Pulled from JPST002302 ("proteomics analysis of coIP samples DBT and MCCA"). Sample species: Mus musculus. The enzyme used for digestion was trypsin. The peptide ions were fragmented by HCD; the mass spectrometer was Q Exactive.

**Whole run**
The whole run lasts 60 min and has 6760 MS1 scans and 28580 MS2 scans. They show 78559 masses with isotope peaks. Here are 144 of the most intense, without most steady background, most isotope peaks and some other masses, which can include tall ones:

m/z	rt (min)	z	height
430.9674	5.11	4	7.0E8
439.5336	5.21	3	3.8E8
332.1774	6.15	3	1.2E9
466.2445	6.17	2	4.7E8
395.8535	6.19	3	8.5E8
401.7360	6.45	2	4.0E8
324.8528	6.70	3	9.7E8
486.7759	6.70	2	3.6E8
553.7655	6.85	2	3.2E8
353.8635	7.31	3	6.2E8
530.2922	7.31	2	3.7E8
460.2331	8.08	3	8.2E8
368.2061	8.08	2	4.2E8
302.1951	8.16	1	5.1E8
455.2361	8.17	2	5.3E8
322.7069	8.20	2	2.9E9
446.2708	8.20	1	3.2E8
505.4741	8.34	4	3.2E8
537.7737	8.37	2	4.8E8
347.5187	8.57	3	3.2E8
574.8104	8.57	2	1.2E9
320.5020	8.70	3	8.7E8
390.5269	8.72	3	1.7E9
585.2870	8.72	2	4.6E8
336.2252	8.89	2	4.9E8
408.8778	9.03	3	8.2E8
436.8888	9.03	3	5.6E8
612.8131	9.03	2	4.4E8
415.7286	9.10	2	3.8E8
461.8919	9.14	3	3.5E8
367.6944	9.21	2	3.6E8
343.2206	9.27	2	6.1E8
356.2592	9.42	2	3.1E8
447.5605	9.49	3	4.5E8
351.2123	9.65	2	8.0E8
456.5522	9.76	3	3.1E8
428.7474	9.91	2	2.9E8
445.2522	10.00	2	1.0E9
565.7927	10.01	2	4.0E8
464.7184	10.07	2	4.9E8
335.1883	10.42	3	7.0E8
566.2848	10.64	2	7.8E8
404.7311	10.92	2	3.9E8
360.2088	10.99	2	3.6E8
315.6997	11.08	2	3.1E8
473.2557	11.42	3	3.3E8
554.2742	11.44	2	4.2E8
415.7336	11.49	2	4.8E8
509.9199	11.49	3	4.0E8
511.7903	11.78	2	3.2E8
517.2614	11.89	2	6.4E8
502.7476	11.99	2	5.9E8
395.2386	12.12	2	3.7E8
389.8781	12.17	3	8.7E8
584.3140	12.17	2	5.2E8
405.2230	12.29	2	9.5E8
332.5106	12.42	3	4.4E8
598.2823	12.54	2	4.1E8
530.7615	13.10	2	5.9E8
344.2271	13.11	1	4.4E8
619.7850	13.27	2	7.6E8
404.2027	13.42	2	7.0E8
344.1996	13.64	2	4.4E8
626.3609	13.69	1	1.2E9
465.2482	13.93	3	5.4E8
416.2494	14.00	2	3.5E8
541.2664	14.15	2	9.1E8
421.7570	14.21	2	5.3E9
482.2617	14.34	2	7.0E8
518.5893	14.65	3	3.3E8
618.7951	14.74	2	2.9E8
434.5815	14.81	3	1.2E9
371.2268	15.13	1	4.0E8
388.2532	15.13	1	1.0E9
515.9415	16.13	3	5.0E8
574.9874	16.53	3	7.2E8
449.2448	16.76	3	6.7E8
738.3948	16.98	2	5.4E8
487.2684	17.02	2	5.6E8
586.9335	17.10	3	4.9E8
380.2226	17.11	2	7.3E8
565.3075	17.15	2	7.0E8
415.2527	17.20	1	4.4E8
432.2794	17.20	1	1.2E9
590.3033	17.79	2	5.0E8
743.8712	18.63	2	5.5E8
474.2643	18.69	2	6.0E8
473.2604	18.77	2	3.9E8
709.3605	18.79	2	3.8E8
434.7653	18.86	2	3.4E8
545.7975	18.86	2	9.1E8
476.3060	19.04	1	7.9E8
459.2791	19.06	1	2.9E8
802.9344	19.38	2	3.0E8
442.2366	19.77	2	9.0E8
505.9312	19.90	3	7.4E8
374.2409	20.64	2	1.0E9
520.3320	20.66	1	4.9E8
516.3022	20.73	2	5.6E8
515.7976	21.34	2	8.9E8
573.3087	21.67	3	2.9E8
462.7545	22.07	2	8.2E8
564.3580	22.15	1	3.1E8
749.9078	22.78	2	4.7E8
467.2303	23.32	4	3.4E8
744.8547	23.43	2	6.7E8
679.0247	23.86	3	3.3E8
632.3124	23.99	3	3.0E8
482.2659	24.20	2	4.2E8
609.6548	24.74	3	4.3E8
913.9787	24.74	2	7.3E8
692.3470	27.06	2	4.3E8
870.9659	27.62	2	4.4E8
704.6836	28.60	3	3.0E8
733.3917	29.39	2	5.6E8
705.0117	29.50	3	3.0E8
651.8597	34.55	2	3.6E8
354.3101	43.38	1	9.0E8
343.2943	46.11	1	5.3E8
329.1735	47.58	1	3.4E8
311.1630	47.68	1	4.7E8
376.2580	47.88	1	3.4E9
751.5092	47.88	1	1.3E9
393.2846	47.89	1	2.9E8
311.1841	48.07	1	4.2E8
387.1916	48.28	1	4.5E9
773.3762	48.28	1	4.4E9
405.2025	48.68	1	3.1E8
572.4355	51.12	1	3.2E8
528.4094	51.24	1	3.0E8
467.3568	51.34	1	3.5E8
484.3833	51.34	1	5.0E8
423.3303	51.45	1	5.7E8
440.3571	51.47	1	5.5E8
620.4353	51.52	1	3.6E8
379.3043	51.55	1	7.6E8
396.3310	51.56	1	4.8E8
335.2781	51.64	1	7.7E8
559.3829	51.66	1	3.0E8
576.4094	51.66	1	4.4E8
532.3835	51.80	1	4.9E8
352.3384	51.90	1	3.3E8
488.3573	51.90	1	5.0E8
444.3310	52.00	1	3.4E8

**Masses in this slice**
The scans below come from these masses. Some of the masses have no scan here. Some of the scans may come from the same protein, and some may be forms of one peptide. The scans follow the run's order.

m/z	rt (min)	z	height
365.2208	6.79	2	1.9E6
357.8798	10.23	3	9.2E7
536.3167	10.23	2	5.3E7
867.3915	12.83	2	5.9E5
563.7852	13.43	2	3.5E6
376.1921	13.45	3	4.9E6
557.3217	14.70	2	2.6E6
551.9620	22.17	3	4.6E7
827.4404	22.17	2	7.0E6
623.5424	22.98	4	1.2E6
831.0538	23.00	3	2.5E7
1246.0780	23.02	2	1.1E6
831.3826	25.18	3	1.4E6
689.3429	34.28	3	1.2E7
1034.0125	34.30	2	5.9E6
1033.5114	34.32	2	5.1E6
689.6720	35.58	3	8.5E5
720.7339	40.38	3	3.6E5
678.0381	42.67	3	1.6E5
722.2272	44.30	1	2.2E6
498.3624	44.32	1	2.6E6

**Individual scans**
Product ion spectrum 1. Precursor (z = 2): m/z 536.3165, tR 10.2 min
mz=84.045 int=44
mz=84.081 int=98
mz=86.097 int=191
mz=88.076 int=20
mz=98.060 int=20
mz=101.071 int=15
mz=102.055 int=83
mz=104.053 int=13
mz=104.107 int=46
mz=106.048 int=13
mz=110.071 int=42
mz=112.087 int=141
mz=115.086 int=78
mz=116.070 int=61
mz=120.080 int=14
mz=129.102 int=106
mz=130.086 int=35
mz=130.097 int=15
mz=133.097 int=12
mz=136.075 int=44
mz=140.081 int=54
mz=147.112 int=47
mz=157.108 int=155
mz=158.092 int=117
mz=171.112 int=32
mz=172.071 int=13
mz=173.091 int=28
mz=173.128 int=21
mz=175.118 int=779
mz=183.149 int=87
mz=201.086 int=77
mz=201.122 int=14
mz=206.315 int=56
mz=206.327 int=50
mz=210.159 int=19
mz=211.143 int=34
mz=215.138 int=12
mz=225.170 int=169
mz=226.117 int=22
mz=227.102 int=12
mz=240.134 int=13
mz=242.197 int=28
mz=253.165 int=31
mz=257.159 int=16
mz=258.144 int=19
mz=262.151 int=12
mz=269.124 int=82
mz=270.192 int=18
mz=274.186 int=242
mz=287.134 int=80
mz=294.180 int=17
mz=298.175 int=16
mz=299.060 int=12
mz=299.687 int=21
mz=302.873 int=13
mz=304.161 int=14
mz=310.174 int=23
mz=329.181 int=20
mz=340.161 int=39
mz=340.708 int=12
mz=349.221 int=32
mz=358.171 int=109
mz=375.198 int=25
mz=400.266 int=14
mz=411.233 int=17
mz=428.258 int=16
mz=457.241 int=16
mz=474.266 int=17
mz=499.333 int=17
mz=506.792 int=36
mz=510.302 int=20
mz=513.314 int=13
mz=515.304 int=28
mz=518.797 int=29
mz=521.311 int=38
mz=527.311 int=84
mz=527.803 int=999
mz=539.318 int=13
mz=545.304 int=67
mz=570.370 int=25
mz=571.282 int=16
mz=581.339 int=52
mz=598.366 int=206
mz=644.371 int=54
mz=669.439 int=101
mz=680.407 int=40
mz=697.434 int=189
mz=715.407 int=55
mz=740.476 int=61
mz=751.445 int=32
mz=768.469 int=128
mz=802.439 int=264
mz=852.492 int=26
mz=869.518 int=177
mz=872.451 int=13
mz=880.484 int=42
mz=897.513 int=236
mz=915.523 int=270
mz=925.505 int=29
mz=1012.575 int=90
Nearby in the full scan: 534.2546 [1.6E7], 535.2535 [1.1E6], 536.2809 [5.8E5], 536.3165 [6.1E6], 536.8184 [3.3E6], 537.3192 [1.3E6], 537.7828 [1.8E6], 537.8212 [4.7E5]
Best hit: RISAVAVAER 0.99
From: ATP-dependent RNA helicase A (Dhx9, O70133)
What each peak is:
175.118 → y_1+
304.161 → y_2+
375.198 → y_3+
474.266 → y_4+
545.304 → y_5+
644.371 → y_6+
715.407 → y_7+
802.439 → y_8+
915.523 → y_9+
270.192 → b_2+
428.258 → b_4+
598.366 → b_6+
299.687 → b_6++
697.434 → b_7+
349.221 → b_7++
768.469 → b_8+
897.513 → b_9+
157.108 → y_1-H2O+
158.092 → y_1-NH3+
287.134 → y_2-NH3+
358.171 → y_3-NH3+
457.241 → y_4-NH3+
253.165 → b_2-NH3+
411.233 → b_4-NH3+
510.302 → b_5-NH3+
581.339 → b_6-NH3+
680.407 → b_7-NH3+
340.708 → b_7-NH3++
751.445 → b_8-NH3+
880.484 → b_9-NH3+
242.197 → a_2+
400.266 → a_4+
570.370 → a_6+
669.439 → a_7+
740.476 → a_8+
869.518 → a_9+
527.311 → precursor-H2O++
527.803 → precursor-NH3++
171.112 → int AV
173.091 → int AE-CO
173.128 → int IS-CO
201.086 → int AE
201.122 → int IS
240.134 → int SAV-H2O
258.144 → int SAV
329.181 → int SAVA
84.045 → E-H2O immonium
86.097 → L/I immonium
102.055 → E immonium
112.087 → R-NH3 immonium

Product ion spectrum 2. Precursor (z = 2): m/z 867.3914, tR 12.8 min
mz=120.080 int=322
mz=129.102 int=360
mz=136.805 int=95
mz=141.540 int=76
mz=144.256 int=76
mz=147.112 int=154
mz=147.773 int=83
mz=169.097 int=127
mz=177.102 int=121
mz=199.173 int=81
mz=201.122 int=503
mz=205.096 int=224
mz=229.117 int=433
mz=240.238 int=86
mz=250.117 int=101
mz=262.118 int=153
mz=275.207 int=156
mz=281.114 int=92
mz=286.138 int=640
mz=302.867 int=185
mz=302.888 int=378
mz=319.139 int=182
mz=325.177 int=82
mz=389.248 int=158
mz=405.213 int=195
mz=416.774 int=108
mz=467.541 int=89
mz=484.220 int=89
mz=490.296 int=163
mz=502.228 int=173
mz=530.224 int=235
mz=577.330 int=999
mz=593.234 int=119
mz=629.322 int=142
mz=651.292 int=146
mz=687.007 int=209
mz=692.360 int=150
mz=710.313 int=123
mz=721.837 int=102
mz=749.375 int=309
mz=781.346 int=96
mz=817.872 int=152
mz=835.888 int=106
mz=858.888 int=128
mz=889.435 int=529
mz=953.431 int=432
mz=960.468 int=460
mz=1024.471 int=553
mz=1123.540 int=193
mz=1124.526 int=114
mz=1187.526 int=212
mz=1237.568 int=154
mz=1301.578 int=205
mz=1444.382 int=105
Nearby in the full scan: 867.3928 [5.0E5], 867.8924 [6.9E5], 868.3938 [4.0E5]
Best hit: VEGFNYAGM[Oxidation]GN[Deamidated]STNKK 0.99
From: ATP-dependent RNA helicase A (Dhx9, O70133)
What each peak is:
147.112 → y_1+
275.207 → y_2+
389.248 → y_3+
490.296 → y_4+
577.330 → y_5+
692.360 → y_6+
749.375 → y_7+
953.431 → y_9+
1024.471 → y_10+
1187.526 → y_11+
1301.578 → y_12+
651.292 → y_12++
229.117 → b_2+
286.138 → b_3+
710.313 → b_6+
781.346 → b_7+
129.102 → y_1-H2O+
889.435 → y_9-CH4SO+
960.468 → y_10-CH4SO+
1123.540 → y_11-CH4SO+
1237.568 → y_12-CH4SO+
530.224 → b_5-NH3+
201.122 → a_2+
177.102 → int GF-CO
205.096 → int GF
262.118 → int FN
319.139 → int GFN
120.080 → F immonium

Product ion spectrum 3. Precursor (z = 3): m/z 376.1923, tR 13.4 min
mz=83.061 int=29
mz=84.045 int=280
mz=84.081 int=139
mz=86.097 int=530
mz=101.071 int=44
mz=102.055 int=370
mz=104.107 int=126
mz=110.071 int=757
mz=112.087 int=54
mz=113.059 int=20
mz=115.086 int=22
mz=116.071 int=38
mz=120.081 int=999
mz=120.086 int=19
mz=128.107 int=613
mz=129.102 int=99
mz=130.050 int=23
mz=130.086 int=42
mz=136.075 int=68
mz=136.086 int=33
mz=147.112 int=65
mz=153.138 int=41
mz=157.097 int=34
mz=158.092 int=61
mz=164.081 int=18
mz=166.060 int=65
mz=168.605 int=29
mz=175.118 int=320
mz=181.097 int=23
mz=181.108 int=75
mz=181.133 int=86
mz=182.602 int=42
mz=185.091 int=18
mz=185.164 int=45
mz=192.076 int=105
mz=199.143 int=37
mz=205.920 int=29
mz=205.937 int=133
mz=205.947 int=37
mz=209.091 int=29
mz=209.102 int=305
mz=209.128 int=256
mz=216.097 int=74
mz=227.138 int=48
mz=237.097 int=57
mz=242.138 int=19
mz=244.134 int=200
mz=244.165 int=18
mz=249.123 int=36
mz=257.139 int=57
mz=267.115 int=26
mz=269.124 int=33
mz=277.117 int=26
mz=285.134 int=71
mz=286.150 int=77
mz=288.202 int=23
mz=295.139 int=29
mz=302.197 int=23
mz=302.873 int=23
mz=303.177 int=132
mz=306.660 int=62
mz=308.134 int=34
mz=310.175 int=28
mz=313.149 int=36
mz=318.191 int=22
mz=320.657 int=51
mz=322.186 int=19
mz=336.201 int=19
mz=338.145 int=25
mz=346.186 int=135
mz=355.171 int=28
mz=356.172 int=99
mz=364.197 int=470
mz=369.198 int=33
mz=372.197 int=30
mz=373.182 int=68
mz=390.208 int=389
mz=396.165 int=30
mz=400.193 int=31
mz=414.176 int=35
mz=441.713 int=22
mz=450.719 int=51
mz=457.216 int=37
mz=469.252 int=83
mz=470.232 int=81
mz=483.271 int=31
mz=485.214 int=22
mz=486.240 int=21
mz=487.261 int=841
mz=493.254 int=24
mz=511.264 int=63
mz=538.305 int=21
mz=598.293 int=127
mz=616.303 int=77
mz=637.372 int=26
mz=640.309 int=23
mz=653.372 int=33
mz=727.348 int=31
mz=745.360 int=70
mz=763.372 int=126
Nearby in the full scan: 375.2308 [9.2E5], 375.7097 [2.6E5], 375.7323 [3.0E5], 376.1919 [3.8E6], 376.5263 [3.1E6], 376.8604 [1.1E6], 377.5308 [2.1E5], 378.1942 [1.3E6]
Best hit: [Acetyl]-LAHFEPSQR 0.85
From: ATP-dependent RNA helicase A (Dhx9, O70133)
What each peak is:
175.118 → y_1+
303.177 → y_2+
390.208 → y_3+
487.261 → y_4+
244.134 → y_4++
616.303 → y_5+
763.372 → y_6+
450.719 → y_7++
486.240 → y_8++
227.138 → b_2+
364.197 → b_3+
182.602 → b_3++
511.264 → b_4+
640.309 → b_5+
320.657 → b_5++
158.092 → y_1-NH3+
286.150 → y_2-NH3+
372.197 → y_3-H2O+
373.182 → y_3-NH3+
469.252 → y_4-H2O+
470.232 → y_4-NH3+
598.293 → y_5-H2O+
745.360 → y_6-H2O+
441.713 → y_7-H2O++
209.128 → b_2-H2O+
346.186 → b_3-H2O+
493.254 → b_4-H2O+
128.107 → a_1+
199.143 → a_2+
336.201 → a_3+
483.271 → a_4+
157.097 → int PS-CO
181.108 → int AH-CO
185.091 → int PS
209.102 → int AH
216.097 → int SQ
249.123 → int FE-CO
257.139 → int HF-CO
277.117 → int FE
285.134 → int HF
295.139 → int PSQ-H2O
313.149 → int PSQ
356.172 → int AHF
396.165 → int HFE-H2O
414.176 → int HFE
485.214 → int AHFE
84.045 → E-H2O immonium
86.097 → L/I immonium
101.071 → Q immonium
102.055 → E immonium
110.071 → H immonium
112.087 → R-NH3 immonium
120.081 → F immonium

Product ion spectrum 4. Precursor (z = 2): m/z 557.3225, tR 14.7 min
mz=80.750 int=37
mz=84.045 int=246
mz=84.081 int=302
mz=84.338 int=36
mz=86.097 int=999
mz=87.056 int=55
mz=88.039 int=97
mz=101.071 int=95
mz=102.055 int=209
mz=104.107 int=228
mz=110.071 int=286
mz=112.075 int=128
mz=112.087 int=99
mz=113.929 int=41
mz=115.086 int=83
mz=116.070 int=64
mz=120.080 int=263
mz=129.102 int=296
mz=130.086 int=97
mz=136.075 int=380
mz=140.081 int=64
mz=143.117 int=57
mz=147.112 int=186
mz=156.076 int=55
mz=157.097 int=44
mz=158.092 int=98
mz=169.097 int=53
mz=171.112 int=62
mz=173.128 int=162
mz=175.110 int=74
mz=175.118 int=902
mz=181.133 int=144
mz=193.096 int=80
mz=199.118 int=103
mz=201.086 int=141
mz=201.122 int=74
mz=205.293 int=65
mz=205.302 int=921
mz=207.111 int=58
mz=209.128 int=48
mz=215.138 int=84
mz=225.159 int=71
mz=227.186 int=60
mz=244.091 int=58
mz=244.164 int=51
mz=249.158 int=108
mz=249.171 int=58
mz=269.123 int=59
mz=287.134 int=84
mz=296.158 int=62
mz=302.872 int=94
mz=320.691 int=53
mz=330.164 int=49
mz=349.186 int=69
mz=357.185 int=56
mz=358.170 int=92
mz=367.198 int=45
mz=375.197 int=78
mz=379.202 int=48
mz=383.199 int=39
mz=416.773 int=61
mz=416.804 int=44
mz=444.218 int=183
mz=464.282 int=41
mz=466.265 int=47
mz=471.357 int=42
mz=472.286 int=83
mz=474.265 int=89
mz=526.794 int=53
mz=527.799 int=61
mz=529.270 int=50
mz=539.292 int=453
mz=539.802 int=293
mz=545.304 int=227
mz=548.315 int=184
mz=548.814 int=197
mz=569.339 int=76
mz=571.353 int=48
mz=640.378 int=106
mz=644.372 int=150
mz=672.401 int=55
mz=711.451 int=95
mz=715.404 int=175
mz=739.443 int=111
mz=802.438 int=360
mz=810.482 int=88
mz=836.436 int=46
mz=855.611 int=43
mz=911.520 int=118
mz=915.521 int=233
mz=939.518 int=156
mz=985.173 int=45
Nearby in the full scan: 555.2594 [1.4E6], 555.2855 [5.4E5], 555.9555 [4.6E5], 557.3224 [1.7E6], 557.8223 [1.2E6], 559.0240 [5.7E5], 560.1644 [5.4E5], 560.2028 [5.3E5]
Against scan 1, the neutral mass is about 42.01 Da heavier. The peaks in common include scan 1's y_1+, y_3+, y_4+, y_5+, y_6+, y_7+, y_8+ and y_9+. Shifted by that mass, divided by the ion's charge: that scan's b_6+ to 640.378, b_6++ to 320.691, b_7+ to 739.443, b_8+ to 810.482, b_9+ to 939.518.
Best hit: [Acetyl]-RISAVAVAER 0.85
From: ATP-dependent RNA helicase A (Dhx9, O70133)
What each peak is:
175.118 → y_1+
375.197 → y_3+
474.265 → y_4+
545.304 → y_5+
644.372 → y_6+
715.404 → y_7+
802.438 → y_8+
915.521 → y_9+
199.118 → b_1+
569.339 → b_5+
640.378 → b_6+
320.691 → b_6++
739.443 → b_7+
810.482 → b_8+
939.518 → b_9+
158.092 → y_1-NH3+
287.134 → y_2-NH3+
357.185 → y_3-H2O+
358.170 → y_3-NH3+
711.451 → a_7+
548.315 → precursor-H2O++
84.045 → E-H2O immonium
86.097 → L/I immonium
102.055 → E immonium
112.087 → R-NH3 immonium
548.814 → precursor-H2O++ M+1

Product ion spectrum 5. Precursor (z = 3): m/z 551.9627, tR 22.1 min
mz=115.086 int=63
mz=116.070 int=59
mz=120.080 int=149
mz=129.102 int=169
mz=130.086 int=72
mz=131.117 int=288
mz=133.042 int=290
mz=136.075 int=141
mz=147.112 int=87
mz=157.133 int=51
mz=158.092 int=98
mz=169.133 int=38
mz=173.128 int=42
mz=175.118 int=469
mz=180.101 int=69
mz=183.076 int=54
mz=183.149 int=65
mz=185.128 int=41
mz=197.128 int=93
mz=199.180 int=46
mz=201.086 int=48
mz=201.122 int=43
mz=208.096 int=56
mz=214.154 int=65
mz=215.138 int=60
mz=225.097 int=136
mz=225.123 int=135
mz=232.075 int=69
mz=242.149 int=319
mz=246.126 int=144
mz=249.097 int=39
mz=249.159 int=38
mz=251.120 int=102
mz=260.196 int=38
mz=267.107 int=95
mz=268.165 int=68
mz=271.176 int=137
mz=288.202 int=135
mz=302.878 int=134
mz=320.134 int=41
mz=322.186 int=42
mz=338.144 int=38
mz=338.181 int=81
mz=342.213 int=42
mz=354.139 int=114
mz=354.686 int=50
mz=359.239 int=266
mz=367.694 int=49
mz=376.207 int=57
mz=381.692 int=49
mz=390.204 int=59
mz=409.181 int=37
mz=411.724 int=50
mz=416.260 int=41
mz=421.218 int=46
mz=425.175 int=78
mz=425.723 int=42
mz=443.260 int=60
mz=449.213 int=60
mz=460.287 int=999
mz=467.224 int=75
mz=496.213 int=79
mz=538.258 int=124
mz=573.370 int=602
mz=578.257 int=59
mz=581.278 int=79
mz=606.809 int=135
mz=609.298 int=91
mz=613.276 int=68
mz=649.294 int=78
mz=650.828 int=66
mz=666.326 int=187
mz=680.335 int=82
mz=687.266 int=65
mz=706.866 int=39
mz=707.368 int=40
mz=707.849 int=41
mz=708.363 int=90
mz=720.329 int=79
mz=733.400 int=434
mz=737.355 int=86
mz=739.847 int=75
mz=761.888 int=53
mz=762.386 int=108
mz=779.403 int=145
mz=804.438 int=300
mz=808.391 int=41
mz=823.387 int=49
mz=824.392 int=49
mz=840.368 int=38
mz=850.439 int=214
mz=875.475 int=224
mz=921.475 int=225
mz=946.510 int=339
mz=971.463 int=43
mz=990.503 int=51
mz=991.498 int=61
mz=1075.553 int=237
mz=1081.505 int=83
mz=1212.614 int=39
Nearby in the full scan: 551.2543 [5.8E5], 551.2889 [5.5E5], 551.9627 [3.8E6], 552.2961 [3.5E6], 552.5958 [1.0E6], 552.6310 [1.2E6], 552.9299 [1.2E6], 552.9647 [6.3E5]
Best hit: LQISHEAAAC[Carbamidomethyl]ITALR 0.99
From: a variant or close relative of ATP-dependent RNA helicase A (Dhx9, O70133)
What each peak is:
175.118 → y_1+
288.202 → y_2+
359.239 → y_3+
460.287 → y_4+
573.370 → y_5+
733.400 → y_6+
804.438 → y_7+
875.475 → y_8+
946.510 → y_9+
1075.553 → y_10+
1212.614 → y_11+
606.809 → y_11++
706.866 → y_13++
242.149 → b_2+
708.363 → b_6+
354.686 → b_6++
779.403 → b_7+
390.204 → b_7++
850.439 → b_8+
425.723 → b_8++
921.475 → b_9+
1081.505 → b_10+
158.092 → y_1-NH3+
271.176 → y_2-NH3+
342.213 → y_3-NH3+
443.260 → y_4-NH3+
761.888 → y_14-H2O++
225.123 → b_2-NH3+
381.692 → b_7-NH3++
214.154 → a_2+
157.133 → int AL-CO
173.128 → int IS-CO
183.076 → int EA-H2O
185.128 → int AL
197.128 → int IT-H2O
201.086 → int EA
201.122 → int IS
215.138 → int IT
225.097 → int SH
232.075 → int AC[Carbamidomethyl]
249.097 → int HE-H2O
267.107 → int HE
320.134 → int HEA-H2O
338.144 → int HEA
338.181 → int ISH
354.139 → int SHE
409.181 → int HEAA
425.175 → int SHEA
467.224 → int ISHE
133.042 → C(cam) immonium
707.368 → y_13++ M+1

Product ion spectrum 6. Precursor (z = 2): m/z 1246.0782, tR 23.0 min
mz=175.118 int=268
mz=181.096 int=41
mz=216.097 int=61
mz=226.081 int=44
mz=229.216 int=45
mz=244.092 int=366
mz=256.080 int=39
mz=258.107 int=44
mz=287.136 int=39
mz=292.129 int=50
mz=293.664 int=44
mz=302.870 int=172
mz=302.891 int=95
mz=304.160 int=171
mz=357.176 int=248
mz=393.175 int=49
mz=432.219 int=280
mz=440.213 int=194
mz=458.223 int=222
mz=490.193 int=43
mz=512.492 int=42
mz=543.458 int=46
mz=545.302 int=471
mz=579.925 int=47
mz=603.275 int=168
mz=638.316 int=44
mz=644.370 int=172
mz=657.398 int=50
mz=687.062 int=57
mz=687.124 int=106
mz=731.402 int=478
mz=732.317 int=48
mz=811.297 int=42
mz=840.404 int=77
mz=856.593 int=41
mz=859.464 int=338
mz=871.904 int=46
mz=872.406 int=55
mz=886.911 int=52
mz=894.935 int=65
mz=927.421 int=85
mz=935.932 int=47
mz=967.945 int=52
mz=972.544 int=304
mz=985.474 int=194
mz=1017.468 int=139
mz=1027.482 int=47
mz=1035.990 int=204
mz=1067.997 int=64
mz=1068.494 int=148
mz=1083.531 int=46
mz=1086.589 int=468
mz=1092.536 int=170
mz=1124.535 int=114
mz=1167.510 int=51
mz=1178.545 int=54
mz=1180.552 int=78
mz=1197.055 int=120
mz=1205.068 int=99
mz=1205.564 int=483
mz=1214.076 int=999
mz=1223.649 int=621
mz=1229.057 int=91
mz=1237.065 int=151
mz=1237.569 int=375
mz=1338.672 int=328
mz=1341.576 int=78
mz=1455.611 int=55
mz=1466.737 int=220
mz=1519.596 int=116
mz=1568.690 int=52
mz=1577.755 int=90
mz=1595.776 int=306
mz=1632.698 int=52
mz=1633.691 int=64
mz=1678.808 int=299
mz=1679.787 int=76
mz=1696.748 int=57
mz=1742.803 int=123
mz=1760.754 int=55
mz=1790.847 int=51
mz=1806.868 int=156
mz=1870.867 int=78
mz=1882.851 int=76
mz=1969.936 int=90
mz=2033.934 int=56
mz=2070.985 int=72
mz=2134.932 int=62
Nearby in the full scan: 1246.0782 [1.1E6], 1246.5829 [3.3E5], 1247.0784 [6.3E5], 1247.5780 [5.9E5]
Best hit: NELTYQM[Oxidation]EQDHNLQSVLQER 0.99
From: ATP-dependent RNA helicase A (Dhx9, O70133)
What each peak is:
175.118 → y_1+
304.160 → y_2+
432.219 → y_3+
545.302 → y_4+
644.370 → y_5+
731.402 → y_6+
859.464 → y_7+
972.544 → y_8+
1086.589 → y_9+
1223.649 → y_10+
1338.672 → y_11+
1466.737 → y_12+
1595.776 → y_13+
1742.803 → y_14+
871.904 → y_14++
1870.867 → y_15+
935.932 → y_15++
2033.934 → y_16+
1017.468 → y_16++
1067.997 → y_17++
1124.535 → y_18++
244.092 → b_2+
357.176 → b_3+
458.223 → b_4+
1519.596 → b_12+
1632.698 → b_13+
1760.754 → b_14+
287.136 → y_2-NH3+
1577.755 → y_13-H2O+
1678.808 → y_14-CH4SO+
1806.868 → y_15-CH4SO+
927.421 → y_15-NH3++
1969.936 → y_16-CH4SO+
985.474 → y_16-CH4SO++
2070.985 → y_17-CH4SO+
1035.990 → y_17-CH4SO++
1092.536 → y_18-CH4SO++
1180.552 → y_19-NH3++
226.081 → b_2-H2O+
440.213 → b_4-H2O+
603.275 → b_5-H2O+
732.317 → b_6-NH3+
1455.611 → b_12-CH4SO+
1568.690 → b_13-CH4SO+
1696.748 → b_14-CH4SO+
1882.851 → b_16-CH4SO+
216.097 → a_2+
1214.076 → precursor-CH4SO++
1237.065 → precursor-H2O++
1237.569 → precursor-NH3++
258.107 → int EQ
292.129 → int YQ
393.175 → int TYQ
872.406 → y_14++ M+1
1068.494 → y_17++ M+1
1633.691 → b_13+ M+1

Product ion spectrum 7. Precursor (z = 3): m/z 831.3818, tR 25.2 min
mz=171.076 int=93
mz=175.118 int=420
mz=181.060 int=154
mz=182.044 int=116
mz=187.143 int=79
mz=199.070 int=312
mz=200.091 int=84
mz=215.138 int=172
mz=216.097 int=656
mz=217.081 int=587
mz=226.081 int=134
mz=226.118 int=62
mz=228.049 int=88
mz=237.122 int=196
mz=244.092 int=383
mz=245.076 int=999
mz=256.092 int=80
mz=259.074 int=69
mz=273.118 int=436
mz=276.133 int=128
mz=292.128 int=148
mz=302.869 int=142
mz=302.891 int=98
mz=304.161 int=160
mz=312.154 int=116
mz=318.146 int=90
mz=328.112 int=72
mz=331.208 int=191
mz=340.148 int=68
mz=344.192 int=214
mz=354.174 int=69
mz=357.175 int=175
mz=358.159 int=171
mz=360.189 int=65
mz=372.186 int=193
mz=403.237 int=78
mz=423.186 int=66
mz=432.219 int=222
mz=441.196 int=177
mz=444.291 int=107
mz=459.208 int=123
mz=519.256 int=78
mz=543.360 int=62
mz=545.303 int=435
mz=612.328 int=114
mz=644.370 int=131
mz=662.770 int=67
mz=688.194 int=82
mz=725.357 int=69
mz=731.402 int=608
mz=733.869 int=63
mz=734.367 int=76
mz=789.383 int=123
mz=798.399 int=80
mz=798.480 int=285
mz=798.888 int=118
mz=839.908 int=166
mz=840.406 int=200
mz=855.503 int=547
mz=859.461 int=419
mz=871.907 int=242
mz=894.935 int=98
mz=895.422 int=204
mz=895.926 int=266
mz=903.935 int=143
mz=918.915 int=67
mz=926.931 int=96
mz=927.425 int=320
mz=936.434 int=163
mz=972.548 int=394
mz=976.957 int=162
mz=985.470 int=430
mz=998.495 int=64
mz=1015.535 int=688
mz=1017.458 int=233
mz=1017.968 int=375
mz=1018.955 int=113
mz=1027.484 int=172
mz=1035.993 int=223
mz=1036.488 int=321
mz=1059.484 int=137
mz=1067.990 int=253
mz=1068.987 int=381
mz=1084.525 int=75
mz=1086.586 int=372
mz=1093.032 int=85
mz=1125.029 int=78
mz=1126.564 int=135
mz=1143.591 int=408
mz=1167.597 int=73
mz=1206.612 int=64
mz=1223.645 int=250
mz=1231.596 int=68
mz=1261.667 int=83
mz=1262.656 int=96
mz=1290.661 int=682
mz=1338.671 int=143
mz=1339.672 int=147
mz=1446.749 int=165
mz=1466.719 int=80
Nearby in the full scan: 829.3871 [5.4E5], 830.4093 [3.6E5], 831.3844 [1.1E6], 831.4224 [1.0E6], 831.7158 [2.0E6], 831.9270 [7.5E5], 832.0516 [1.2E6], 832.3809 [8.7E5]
Compared with scan 6, this peptide measures about 0.98 Da heavier. Recurring here: scan 6's y_7+, y_8+, y_9+, y_10+, y_11+, y_12+, y_14++ and y_17++. Shifted by that mass: that scan's b_2+ to 245.076, b_3+ to 358.159, b_4+ to 459.208.
Best hit: N[Deamidated]ELTYQM[Oxidation]EQDHNLQSVLQER 0.65; or NELTYQ[Deamidated]M[Oxidation]EQDHNLQSVLQER 0.20
Same sequence; the site is what is uncertain.
From: ATP-dependent RNA helicase A (Dhx9, O70133)
What each peak is under the best match:
175.118 → y_1+
304.161 → y_2+
432.219 → y_3+
545.303 → y_4+
644.370 → y_5+
731.402 → y_6+
859.461 → y_7+
972.548 → y_8+
1086.586 → y_9+
1223.645 → y_10+
612.328 → y_10++
1338.671 → y_11+
1466.719 → y_12+
733.869 → y_12++
871.907 → y_14++
1067.990 → y_17++
245.076 → b_2+
358.159 → b_3+
459.208 → b_4+
1206.612 → y_10-NH3+
725.357 → y_12-NH3++
789.383 → y_13-H2O++
839.908 → y_14-CH4SO++
926.931 → y_15-H2O++
927.425 → y_15-NH3++
1035.993 → y_17-CH4SO++
1059.484 → y_17-NH3++
228.049 → b_2-NH3+
340.148 → b_3-H2O+
441.196 → b_4-H2O+
217.081 → a_2+
734.367 → y_12++ M+1
840.406 → y_14-CH4SO++ M+1
1036.488 → y_17-CH4SO++ M+1
1339.672 → y_11+ M+1

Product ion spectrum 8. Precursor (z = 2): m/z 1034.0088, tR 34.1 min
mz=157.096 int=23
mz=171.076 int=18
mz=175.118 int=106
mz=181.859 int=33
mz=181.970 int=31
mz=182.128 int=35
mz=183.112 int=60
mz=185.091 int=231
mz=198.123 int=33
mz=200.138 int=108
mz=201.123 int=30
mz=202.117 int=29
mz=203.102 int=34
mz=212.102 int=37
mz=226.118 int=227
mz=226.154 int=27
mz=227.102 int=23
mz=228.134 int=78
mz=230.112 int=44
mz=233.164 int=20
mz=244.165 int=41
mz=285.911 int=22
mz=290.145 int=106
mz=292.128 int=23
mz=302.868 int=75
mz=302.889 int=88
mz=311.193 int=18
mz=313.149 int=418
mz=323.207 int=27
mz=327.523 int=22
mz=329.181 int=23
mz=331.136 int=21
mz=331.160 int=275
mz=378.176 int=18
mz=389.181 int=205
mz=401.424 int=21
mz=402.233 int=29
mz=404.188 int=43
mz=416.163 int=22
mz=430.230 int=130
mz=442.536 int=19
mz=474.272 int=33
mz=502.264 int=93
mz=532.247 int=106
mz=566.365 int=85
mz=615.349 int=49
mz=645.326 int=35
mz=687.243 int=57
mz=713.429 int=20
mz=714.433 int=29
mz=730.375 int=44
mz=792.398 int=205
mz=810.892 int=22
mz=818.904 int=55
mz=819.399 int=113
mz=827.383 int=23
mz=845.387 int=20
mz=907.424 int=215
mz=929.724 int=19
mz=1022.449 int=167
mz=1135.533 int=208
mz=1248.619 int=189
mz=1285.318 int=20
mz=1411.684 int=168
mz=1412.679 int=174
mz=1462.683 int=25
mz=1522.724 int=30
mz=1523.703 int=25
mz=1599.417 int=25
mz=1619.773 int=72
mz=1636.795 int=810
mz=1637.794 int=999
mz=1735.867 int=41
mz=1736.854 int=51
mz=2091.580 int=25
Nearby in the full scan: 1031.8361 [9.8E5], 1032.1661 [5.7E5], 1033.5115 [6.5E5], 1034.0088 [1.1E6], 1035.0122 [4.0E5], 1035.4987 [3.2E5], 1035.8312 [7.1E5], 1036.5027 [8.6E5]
Best hit: TTQVPQYILDDFIQNDR at M+1 0.90
From: ATP-dependent RNA helicase A (Dhx9, O70133)
What each peak is:
175.118 → y_1+
290.145 → y_2+
404.188 → y_3+
532.247 → y_4+
645.326 → y_5+
792.398 → y_6+
907.424 → y_7+
1022.449 → y_8+
1135.533 → y_9+
1248.619 → y_10+
1411.684 → y_11+
1636.795 → y_13+
818.904 → y_13++
1735.867 → y_14+
203.102 → b_2+
331.160 → b_3+
430.230 → b_4+
1522.724 → y_12-NH3+
1619.773 → y_13-NH3+
185.091 → b_2-H2O+
313.149 → b_3-H2O+
402.233 → a_4+
198.123 → int PQ-CO
200.138 → int QV-CO
202.117 → int TQ-CO
212.102 → int TQ-H2O
226.118 → int PQ
228.134 → int QV
230.112 → int TQ
292.128 → int QY
329.181 → int TQV
389.181 → int PQY
502.264 → int PQYI
615.349 → int PQYIL
730.375 → int PQYILD
819.399 → y_13++ M+1
1412.679 → y_11+ M+1
1637.794 → y_13+ M+1

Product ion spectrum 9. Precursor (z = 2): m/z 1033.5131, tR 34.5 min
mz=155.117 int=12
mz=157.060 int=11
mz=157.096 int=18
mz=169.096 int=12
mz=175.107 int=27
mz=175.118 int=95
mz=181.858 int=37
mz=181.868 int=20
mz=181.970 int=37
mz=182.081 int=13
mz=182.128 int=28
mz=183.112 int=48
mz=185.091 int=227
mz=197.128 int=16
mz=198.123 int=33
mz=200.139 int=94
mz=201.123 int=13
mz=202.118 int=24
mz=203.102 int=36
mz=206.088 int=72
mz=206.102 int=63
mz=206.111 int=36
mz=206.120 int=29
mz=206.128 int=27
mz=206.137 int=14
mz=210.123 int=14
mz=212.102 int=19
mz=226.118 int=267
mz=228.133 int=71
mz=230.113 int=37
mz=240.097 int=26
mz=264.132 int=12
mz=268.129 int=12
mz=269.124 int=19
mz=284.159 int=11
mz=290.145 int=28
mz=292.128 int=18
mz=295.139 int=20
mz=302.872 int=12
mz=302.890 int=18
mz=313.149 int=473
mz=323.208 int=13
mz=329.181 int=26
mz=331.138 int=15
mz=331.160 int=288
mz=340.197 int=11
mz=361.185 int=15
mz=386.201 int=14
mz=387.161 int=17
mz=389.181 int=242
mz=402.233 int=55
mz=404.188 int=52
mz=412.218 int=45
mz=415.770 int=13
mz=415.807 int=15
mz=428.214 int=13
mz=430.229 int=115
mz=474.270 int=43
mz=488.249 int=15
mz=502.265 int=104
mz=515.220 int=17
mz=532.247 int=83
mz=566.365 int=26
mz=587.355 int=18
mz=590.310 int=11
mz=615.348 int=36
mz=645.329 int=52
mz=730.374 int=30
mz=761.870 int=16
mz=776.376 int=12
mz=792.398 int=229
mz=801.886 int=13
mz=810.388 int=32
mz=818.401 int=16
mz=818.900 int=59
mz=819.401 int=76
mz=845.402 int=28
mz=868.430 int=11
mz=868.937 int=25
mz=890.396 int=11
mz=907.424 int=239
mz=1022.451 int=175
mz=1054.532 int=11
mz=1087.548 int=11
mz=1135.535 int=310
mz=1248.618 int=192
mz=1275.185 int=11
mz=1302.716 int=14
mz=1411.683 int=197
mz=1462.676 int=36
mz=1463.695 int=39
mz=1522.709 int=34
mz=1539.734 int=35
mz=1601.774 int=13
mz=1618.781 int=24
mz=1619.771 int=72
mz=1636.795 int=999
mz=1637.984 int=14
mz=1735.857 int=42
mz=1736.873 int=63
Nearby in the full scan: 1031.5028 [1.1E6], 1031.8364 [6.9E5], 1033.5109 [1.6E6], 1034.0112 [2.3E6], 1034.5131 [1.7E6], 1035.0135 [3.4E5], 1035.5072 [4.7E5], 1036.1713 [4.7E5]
Best hit: TTQVPQYILDDFIQNDR 0.99
From: ATP-dependent RNA helicase A (Dhx9, O70133)
What each peak is:
175.118 → y_1+
290.145 → y_2+
404.188 → y_3+
532.247 → y_4+
645.329 → y_5+
792.398 → y_6+
907.424 → y_7+
1022.451 → y_8+
1135.535 → y_9+
1248.618 → y_10+
1411.683 → y_11+
1539.734 → y_12+
1636.795 → y_13+
818.900 → y_13++
1735.857 → y_14+
868.430 → y_14++
203.102 → b_2+
331.160 → b_3+
430.229 → b_4+
818.401 → b_7+
387.161 → y_3-NH3+
515.220 → y_4-NH3+
890.396 → y_7-NH3+
1522.709 → y_12-NH3+
1618.781 → y_13-H2O+
1619.771 → y_13-NH3+
810.388 → y_13-NH3++
185.091 → b_2-H2O+
313.149 → b_3-H2O+
412.218 → b_4-H2O+
175.107 → a_2+
402.233 → a_4+
197.128 → int VP
198.123 → int PQ-CO
200.139 → int QV-CO
202.118 → int TQ-CO
212.102 → int TQ-H2O
226.118 → int PQ
228.133 → int QV
230.113 → int TQ
264.132 → int QY-CO
292.128 → int QY
329.181 → int TQV
389.181 → int PQY
488.249 → int VPQY
502.265 → int PQYI
615.348 → int PQYIL
730.374 → int PQYILD
819.401 → y_13++ M+1
1736.873 → y_14+ M+1

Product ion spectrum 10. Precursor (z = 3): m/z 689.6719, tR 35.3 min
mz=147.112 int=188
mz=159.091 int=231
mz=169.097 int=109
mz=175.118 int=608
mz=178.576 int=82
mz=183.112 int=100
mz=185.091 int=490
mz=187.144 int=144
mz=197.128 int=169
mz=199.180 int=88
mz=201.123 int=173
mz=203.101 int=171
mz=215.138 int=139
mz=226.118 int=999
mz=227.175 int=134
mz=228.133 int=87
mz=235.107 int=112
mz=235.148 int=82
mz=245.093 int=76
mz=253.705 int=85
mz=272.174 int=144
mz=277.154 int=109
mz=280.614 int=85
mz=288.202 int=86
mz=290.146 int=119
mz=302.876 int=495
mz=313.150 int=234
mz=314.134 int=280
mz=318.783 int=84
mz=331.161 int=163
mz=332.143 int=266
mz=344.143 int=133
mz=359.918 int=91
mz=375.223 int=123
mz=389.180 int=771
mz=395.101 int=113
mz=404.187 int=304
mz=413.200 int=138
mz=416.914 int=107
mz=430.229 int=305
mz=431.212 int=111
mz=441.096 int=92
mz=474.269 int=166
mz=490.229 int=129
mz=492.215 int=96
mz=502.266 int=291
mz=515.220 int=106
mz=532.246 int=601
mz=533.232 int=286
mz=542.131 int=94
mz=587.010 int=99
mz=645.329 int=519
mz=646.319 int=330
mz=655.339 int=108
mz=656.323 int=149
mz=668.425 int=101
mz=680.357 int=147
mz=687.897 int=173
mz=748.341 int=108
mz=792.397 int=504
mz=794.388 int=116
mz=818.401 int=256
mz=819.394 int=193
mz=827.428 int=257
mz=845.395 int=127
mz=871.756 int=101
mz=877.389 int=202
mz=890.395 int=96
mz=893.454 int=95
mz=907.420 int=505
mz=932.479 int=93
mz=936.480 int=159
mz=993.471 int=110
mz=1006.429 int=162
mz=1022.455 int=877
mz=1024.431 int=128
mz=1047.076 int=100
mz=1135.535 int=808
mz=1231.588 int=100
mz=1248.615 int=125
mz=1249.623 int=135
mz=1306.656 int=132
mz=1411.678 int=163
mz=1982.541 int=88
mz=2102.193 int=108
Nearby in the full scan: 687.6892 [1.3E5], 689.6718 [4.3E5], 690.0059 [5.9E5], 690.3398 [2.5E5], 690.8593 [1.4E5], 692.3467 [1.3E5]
Compared with scan 9, this peptide measures about 0.98 Da heavier. Shared peaks include that scan's y_4+, y_5+, y_6+, y_7+, y_8+, y_9+, y_10+ and y_11+. Shifted by that mass: scan 9's b_7+ to 819.394.
Best hit: TTQVPQ[Deamidated]YILDDFIQNDR 0.55; or TTQ[Deamidated]VPQYILDDFIQNDR 0.25; or TTQVPQYILDDFIQNDR at M+1 0.10
From: ATP-dependent RNA helicase A (Dhx9, O70133)
What each peak is under the best match:
175.118 → y_1+
290.146 → y_2+
404.187 → y_3+
532.246 → y_4+
645.329 → y_5+
792.397 → y_6+
907.420 → y_7+
1022.455 → y_8+
1135.535 → y_9+
1248.615 → y_10+
1411.678 → y_11+
203.101 → b_2+
331.161 → b_3+
430.229 → b_4+
656.323 → b_6+
819.394 → b_7+
932.479 → b_8+
515.220 → y_4-NH3+
890.395 → y_7-NH3+
1231.588 → y_10-NH3+
185.091 → b_2-H2O+
313.150 → b_3-H2O+
314.134 → b_3-NH3+
413.200 → b_4-NH3+
197.128 → int VP
199.180 → int IL-CO
227.175 → int IL
228.133 → int QV
277.154 → int YI
344.143 → int LDD
1249.623 → y_10+ M+1

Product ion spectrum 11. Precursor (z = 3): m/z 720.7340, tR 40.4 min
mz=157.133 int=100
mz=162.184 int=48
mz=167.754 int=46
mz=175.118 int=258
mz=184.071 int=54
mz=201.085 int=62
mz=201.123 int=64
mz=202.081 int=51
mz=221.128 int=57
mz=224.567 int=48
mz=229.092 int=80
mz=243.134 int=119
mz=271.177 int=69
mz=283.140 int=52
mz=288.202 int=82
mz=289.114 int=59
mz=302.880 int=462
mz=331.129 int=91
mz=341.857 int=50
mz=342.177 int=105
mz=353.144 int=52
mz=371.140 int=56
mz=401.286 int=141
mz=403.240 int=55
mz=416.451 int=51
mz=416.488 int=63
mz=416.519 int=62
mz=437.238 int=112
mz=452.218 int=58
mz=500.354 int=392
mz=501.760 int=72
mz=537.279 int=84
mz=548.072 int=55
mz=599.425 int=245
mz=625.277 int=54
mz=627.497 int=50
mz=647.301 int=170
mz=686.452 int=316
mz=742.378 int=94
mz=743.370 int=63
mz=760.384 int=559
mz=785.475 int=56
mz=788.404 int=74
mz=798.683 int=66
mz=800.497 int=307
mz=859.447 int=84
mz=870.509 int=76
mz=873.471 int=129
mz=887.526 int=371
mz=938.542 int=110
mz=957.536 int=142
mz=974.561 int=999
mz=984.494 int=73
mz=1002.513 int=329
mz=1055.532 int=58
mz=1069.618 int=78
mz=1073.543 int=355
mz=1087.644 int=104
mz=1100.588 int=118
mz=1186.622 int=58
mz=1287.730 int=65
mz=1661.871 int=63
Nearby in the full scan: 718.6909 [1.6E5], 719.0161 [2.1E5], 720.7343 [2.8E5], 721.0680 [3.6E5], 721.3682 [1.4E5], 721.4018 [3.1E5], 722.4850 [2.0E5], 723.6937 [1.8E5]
Best hit: [Acetyl]-KFEAEILEAISSNSVVIIR 0.85
From: ATP-dependent RNA helicase A (Dhx9, O70133)
What each peak is:
175.118 → y_1+
288.202 → y_2+
401.286 → y_3+
500.354 → y_4+
599.425 → y_5+
686.452 → y_6+
800.497 → y_7+
887.526 → y_8+
974.561 → y_9+
1087.644 → y_10+
1287.730 → y_12+
647.301 → b_5+
760.384 → b_6+
873.471 → b_7+
437.238 → b_7++
1002.513 → b_8+
501.760 → b_8++
1073.543 → b_9+
537.279 → b_9++
1186.622 → b_10+
271.177 → y_2-NH3+
870.509 → y_8-NH3+
957.536 → y_9-NH3+
742.378 → b_6-H2O+
984.494 → b_8-H2O+
1055.532 → b_9-H2O+
184.071 → int SN-H2O
201.085 → int EA
201.123 → int IS
202.081 → int SN
243.134 → int EI
289.114 → int SSN

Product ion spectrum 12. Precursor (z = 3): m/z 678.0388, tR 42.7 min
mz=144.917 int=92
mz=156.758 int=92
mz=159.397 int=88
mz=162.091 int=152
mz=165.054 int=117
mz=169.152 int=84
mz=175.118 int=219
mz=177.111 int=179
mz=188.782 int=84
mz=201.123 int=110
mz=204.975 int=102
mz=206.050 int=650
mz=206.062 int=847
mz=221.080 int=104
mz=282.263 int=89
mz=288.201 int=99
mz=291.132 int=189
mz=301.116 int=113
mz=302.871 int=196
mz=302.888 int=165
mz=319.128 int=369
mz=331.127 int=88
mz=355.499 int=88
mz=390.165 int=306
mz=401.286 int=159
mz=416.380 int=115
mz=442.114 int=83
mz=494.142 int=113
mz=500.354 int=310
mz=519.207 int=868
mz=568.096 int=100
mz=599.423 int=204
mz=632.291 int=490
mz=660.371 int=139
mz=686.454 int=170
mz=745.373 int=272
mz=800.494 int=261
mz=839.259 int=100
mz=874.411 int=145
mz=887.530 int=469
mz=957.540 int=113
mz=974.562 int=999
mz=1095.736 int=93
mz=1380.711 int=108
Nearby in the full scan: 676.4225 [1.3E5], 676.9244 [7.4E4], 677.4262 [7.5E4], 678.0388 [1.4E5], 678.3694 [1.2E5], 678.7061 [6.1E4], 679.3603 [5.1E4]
Compared with scan 11, the neutral mass is about 128.09 Da lighter. Shared peaks include scan 11's y_2+, y_3+, y_4+, y_5+, y_6+, y_7+, y_8+ and y_9+. Moved by the same mass: scan 11's b_5+ to 519.207 (b_4+ here), b_6+ to 632.291 (b_5+ here), b_7+ to 745.373 (b_6+ here), b_8+ to 874.411 (b_7+ here).
Best hit: [Acetyl]-FEAEILEAISSNSVVIIR 0.90
From: ATP-dependent RNA helicase A (Dhx9, O70133)
What each peak is:
175.118 → y_1+
288.201 → y_2+
401.286 → y_3+
500.354 → y_4+
599.423 → y_5+
686.454 → y_6+
800.494 → y_7+
887.530 → y_8+
974.562 → y_9+
319.128 → b_2+
390.165 → b_3+
519.207 → b_4+
632.291 → b_5+
745.373 → b_6+
874.411 → b_7+
957.540 → y_9-NH3+
301.116 → b_2-H2O+
162.091 → a_1+
291.132 → a_2+
201.123 → int IS

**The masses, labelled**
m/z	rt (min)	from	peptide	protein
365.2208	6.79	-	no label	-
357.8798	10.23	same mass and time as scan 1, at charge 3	RISAVAVAER	Dhx9
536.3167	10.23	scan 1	RISAVAVAER	Dhx9
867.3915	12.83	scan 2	VEGFNYAGM[Oxidation]GN[Deamidated]STNKK	Dhx9
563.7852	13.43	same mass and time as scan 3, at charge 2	[Acetyl]-LAHFEPSQR	Dhx9
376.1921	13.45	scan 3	[Acetyl]-LAHFEPSQR	Dhx9
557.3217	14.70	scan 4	[Acetyl]-RISAVAVAER	Dhx9
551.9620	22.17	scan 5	LQISHEAAAC[Carbamidomethyl]ITALR	a variant or close relative of Dhx9
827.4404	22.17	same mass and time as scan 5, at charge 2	LQISHEAAAC[Carbamidomethyl]ITALR	a variant or close relative of Dhx9
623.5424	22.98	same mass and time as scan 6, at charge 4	NELTYQM[Oxidation]EQDHNLQSVLQER	Dhx9
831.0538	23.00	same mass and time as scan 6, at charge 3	NELTYQM[Oxidation]EQDHNLQSVLQER	Dhx9
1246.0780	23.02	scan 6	NELTYQM[Oxidation]EQDHNLQSVLQER	Dhx9
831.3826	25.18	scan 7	N[Deamidated]ELTYQM[Oxidation]EQDHNLQSVLQER (site uncertain)	Dhx9
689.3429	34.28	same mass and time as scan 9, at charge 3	TTQVPQYILDDFIQNDR	Dhx9
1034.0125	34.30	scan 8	TTQVPQYILDDFIQNDR at M+1	Dhx9
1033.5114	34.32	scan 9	TTQVPQYILDDFIQNDR	Dhx9
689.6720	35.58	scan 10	TTQVPQ[Deamidated]YILDDFIQNDR (modification uncertain)	Dhx9
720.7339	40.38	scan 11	[Acetyl]-KFEAEILEAISSNSVVIIR	Dhx9
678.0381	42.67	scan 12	[Acetyl]-FEAEILEAISSNSVVIIR	Dhx9
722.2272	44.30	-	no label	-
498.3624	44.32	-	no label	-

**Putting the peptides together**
- Scans 1, 2, 3, 4, 5, 6, 7, 8, 9, 10, 11 and 12: 8 peptides of ATP-dependent RNA helicase A (Dhx9, O70133) or of its close relatives.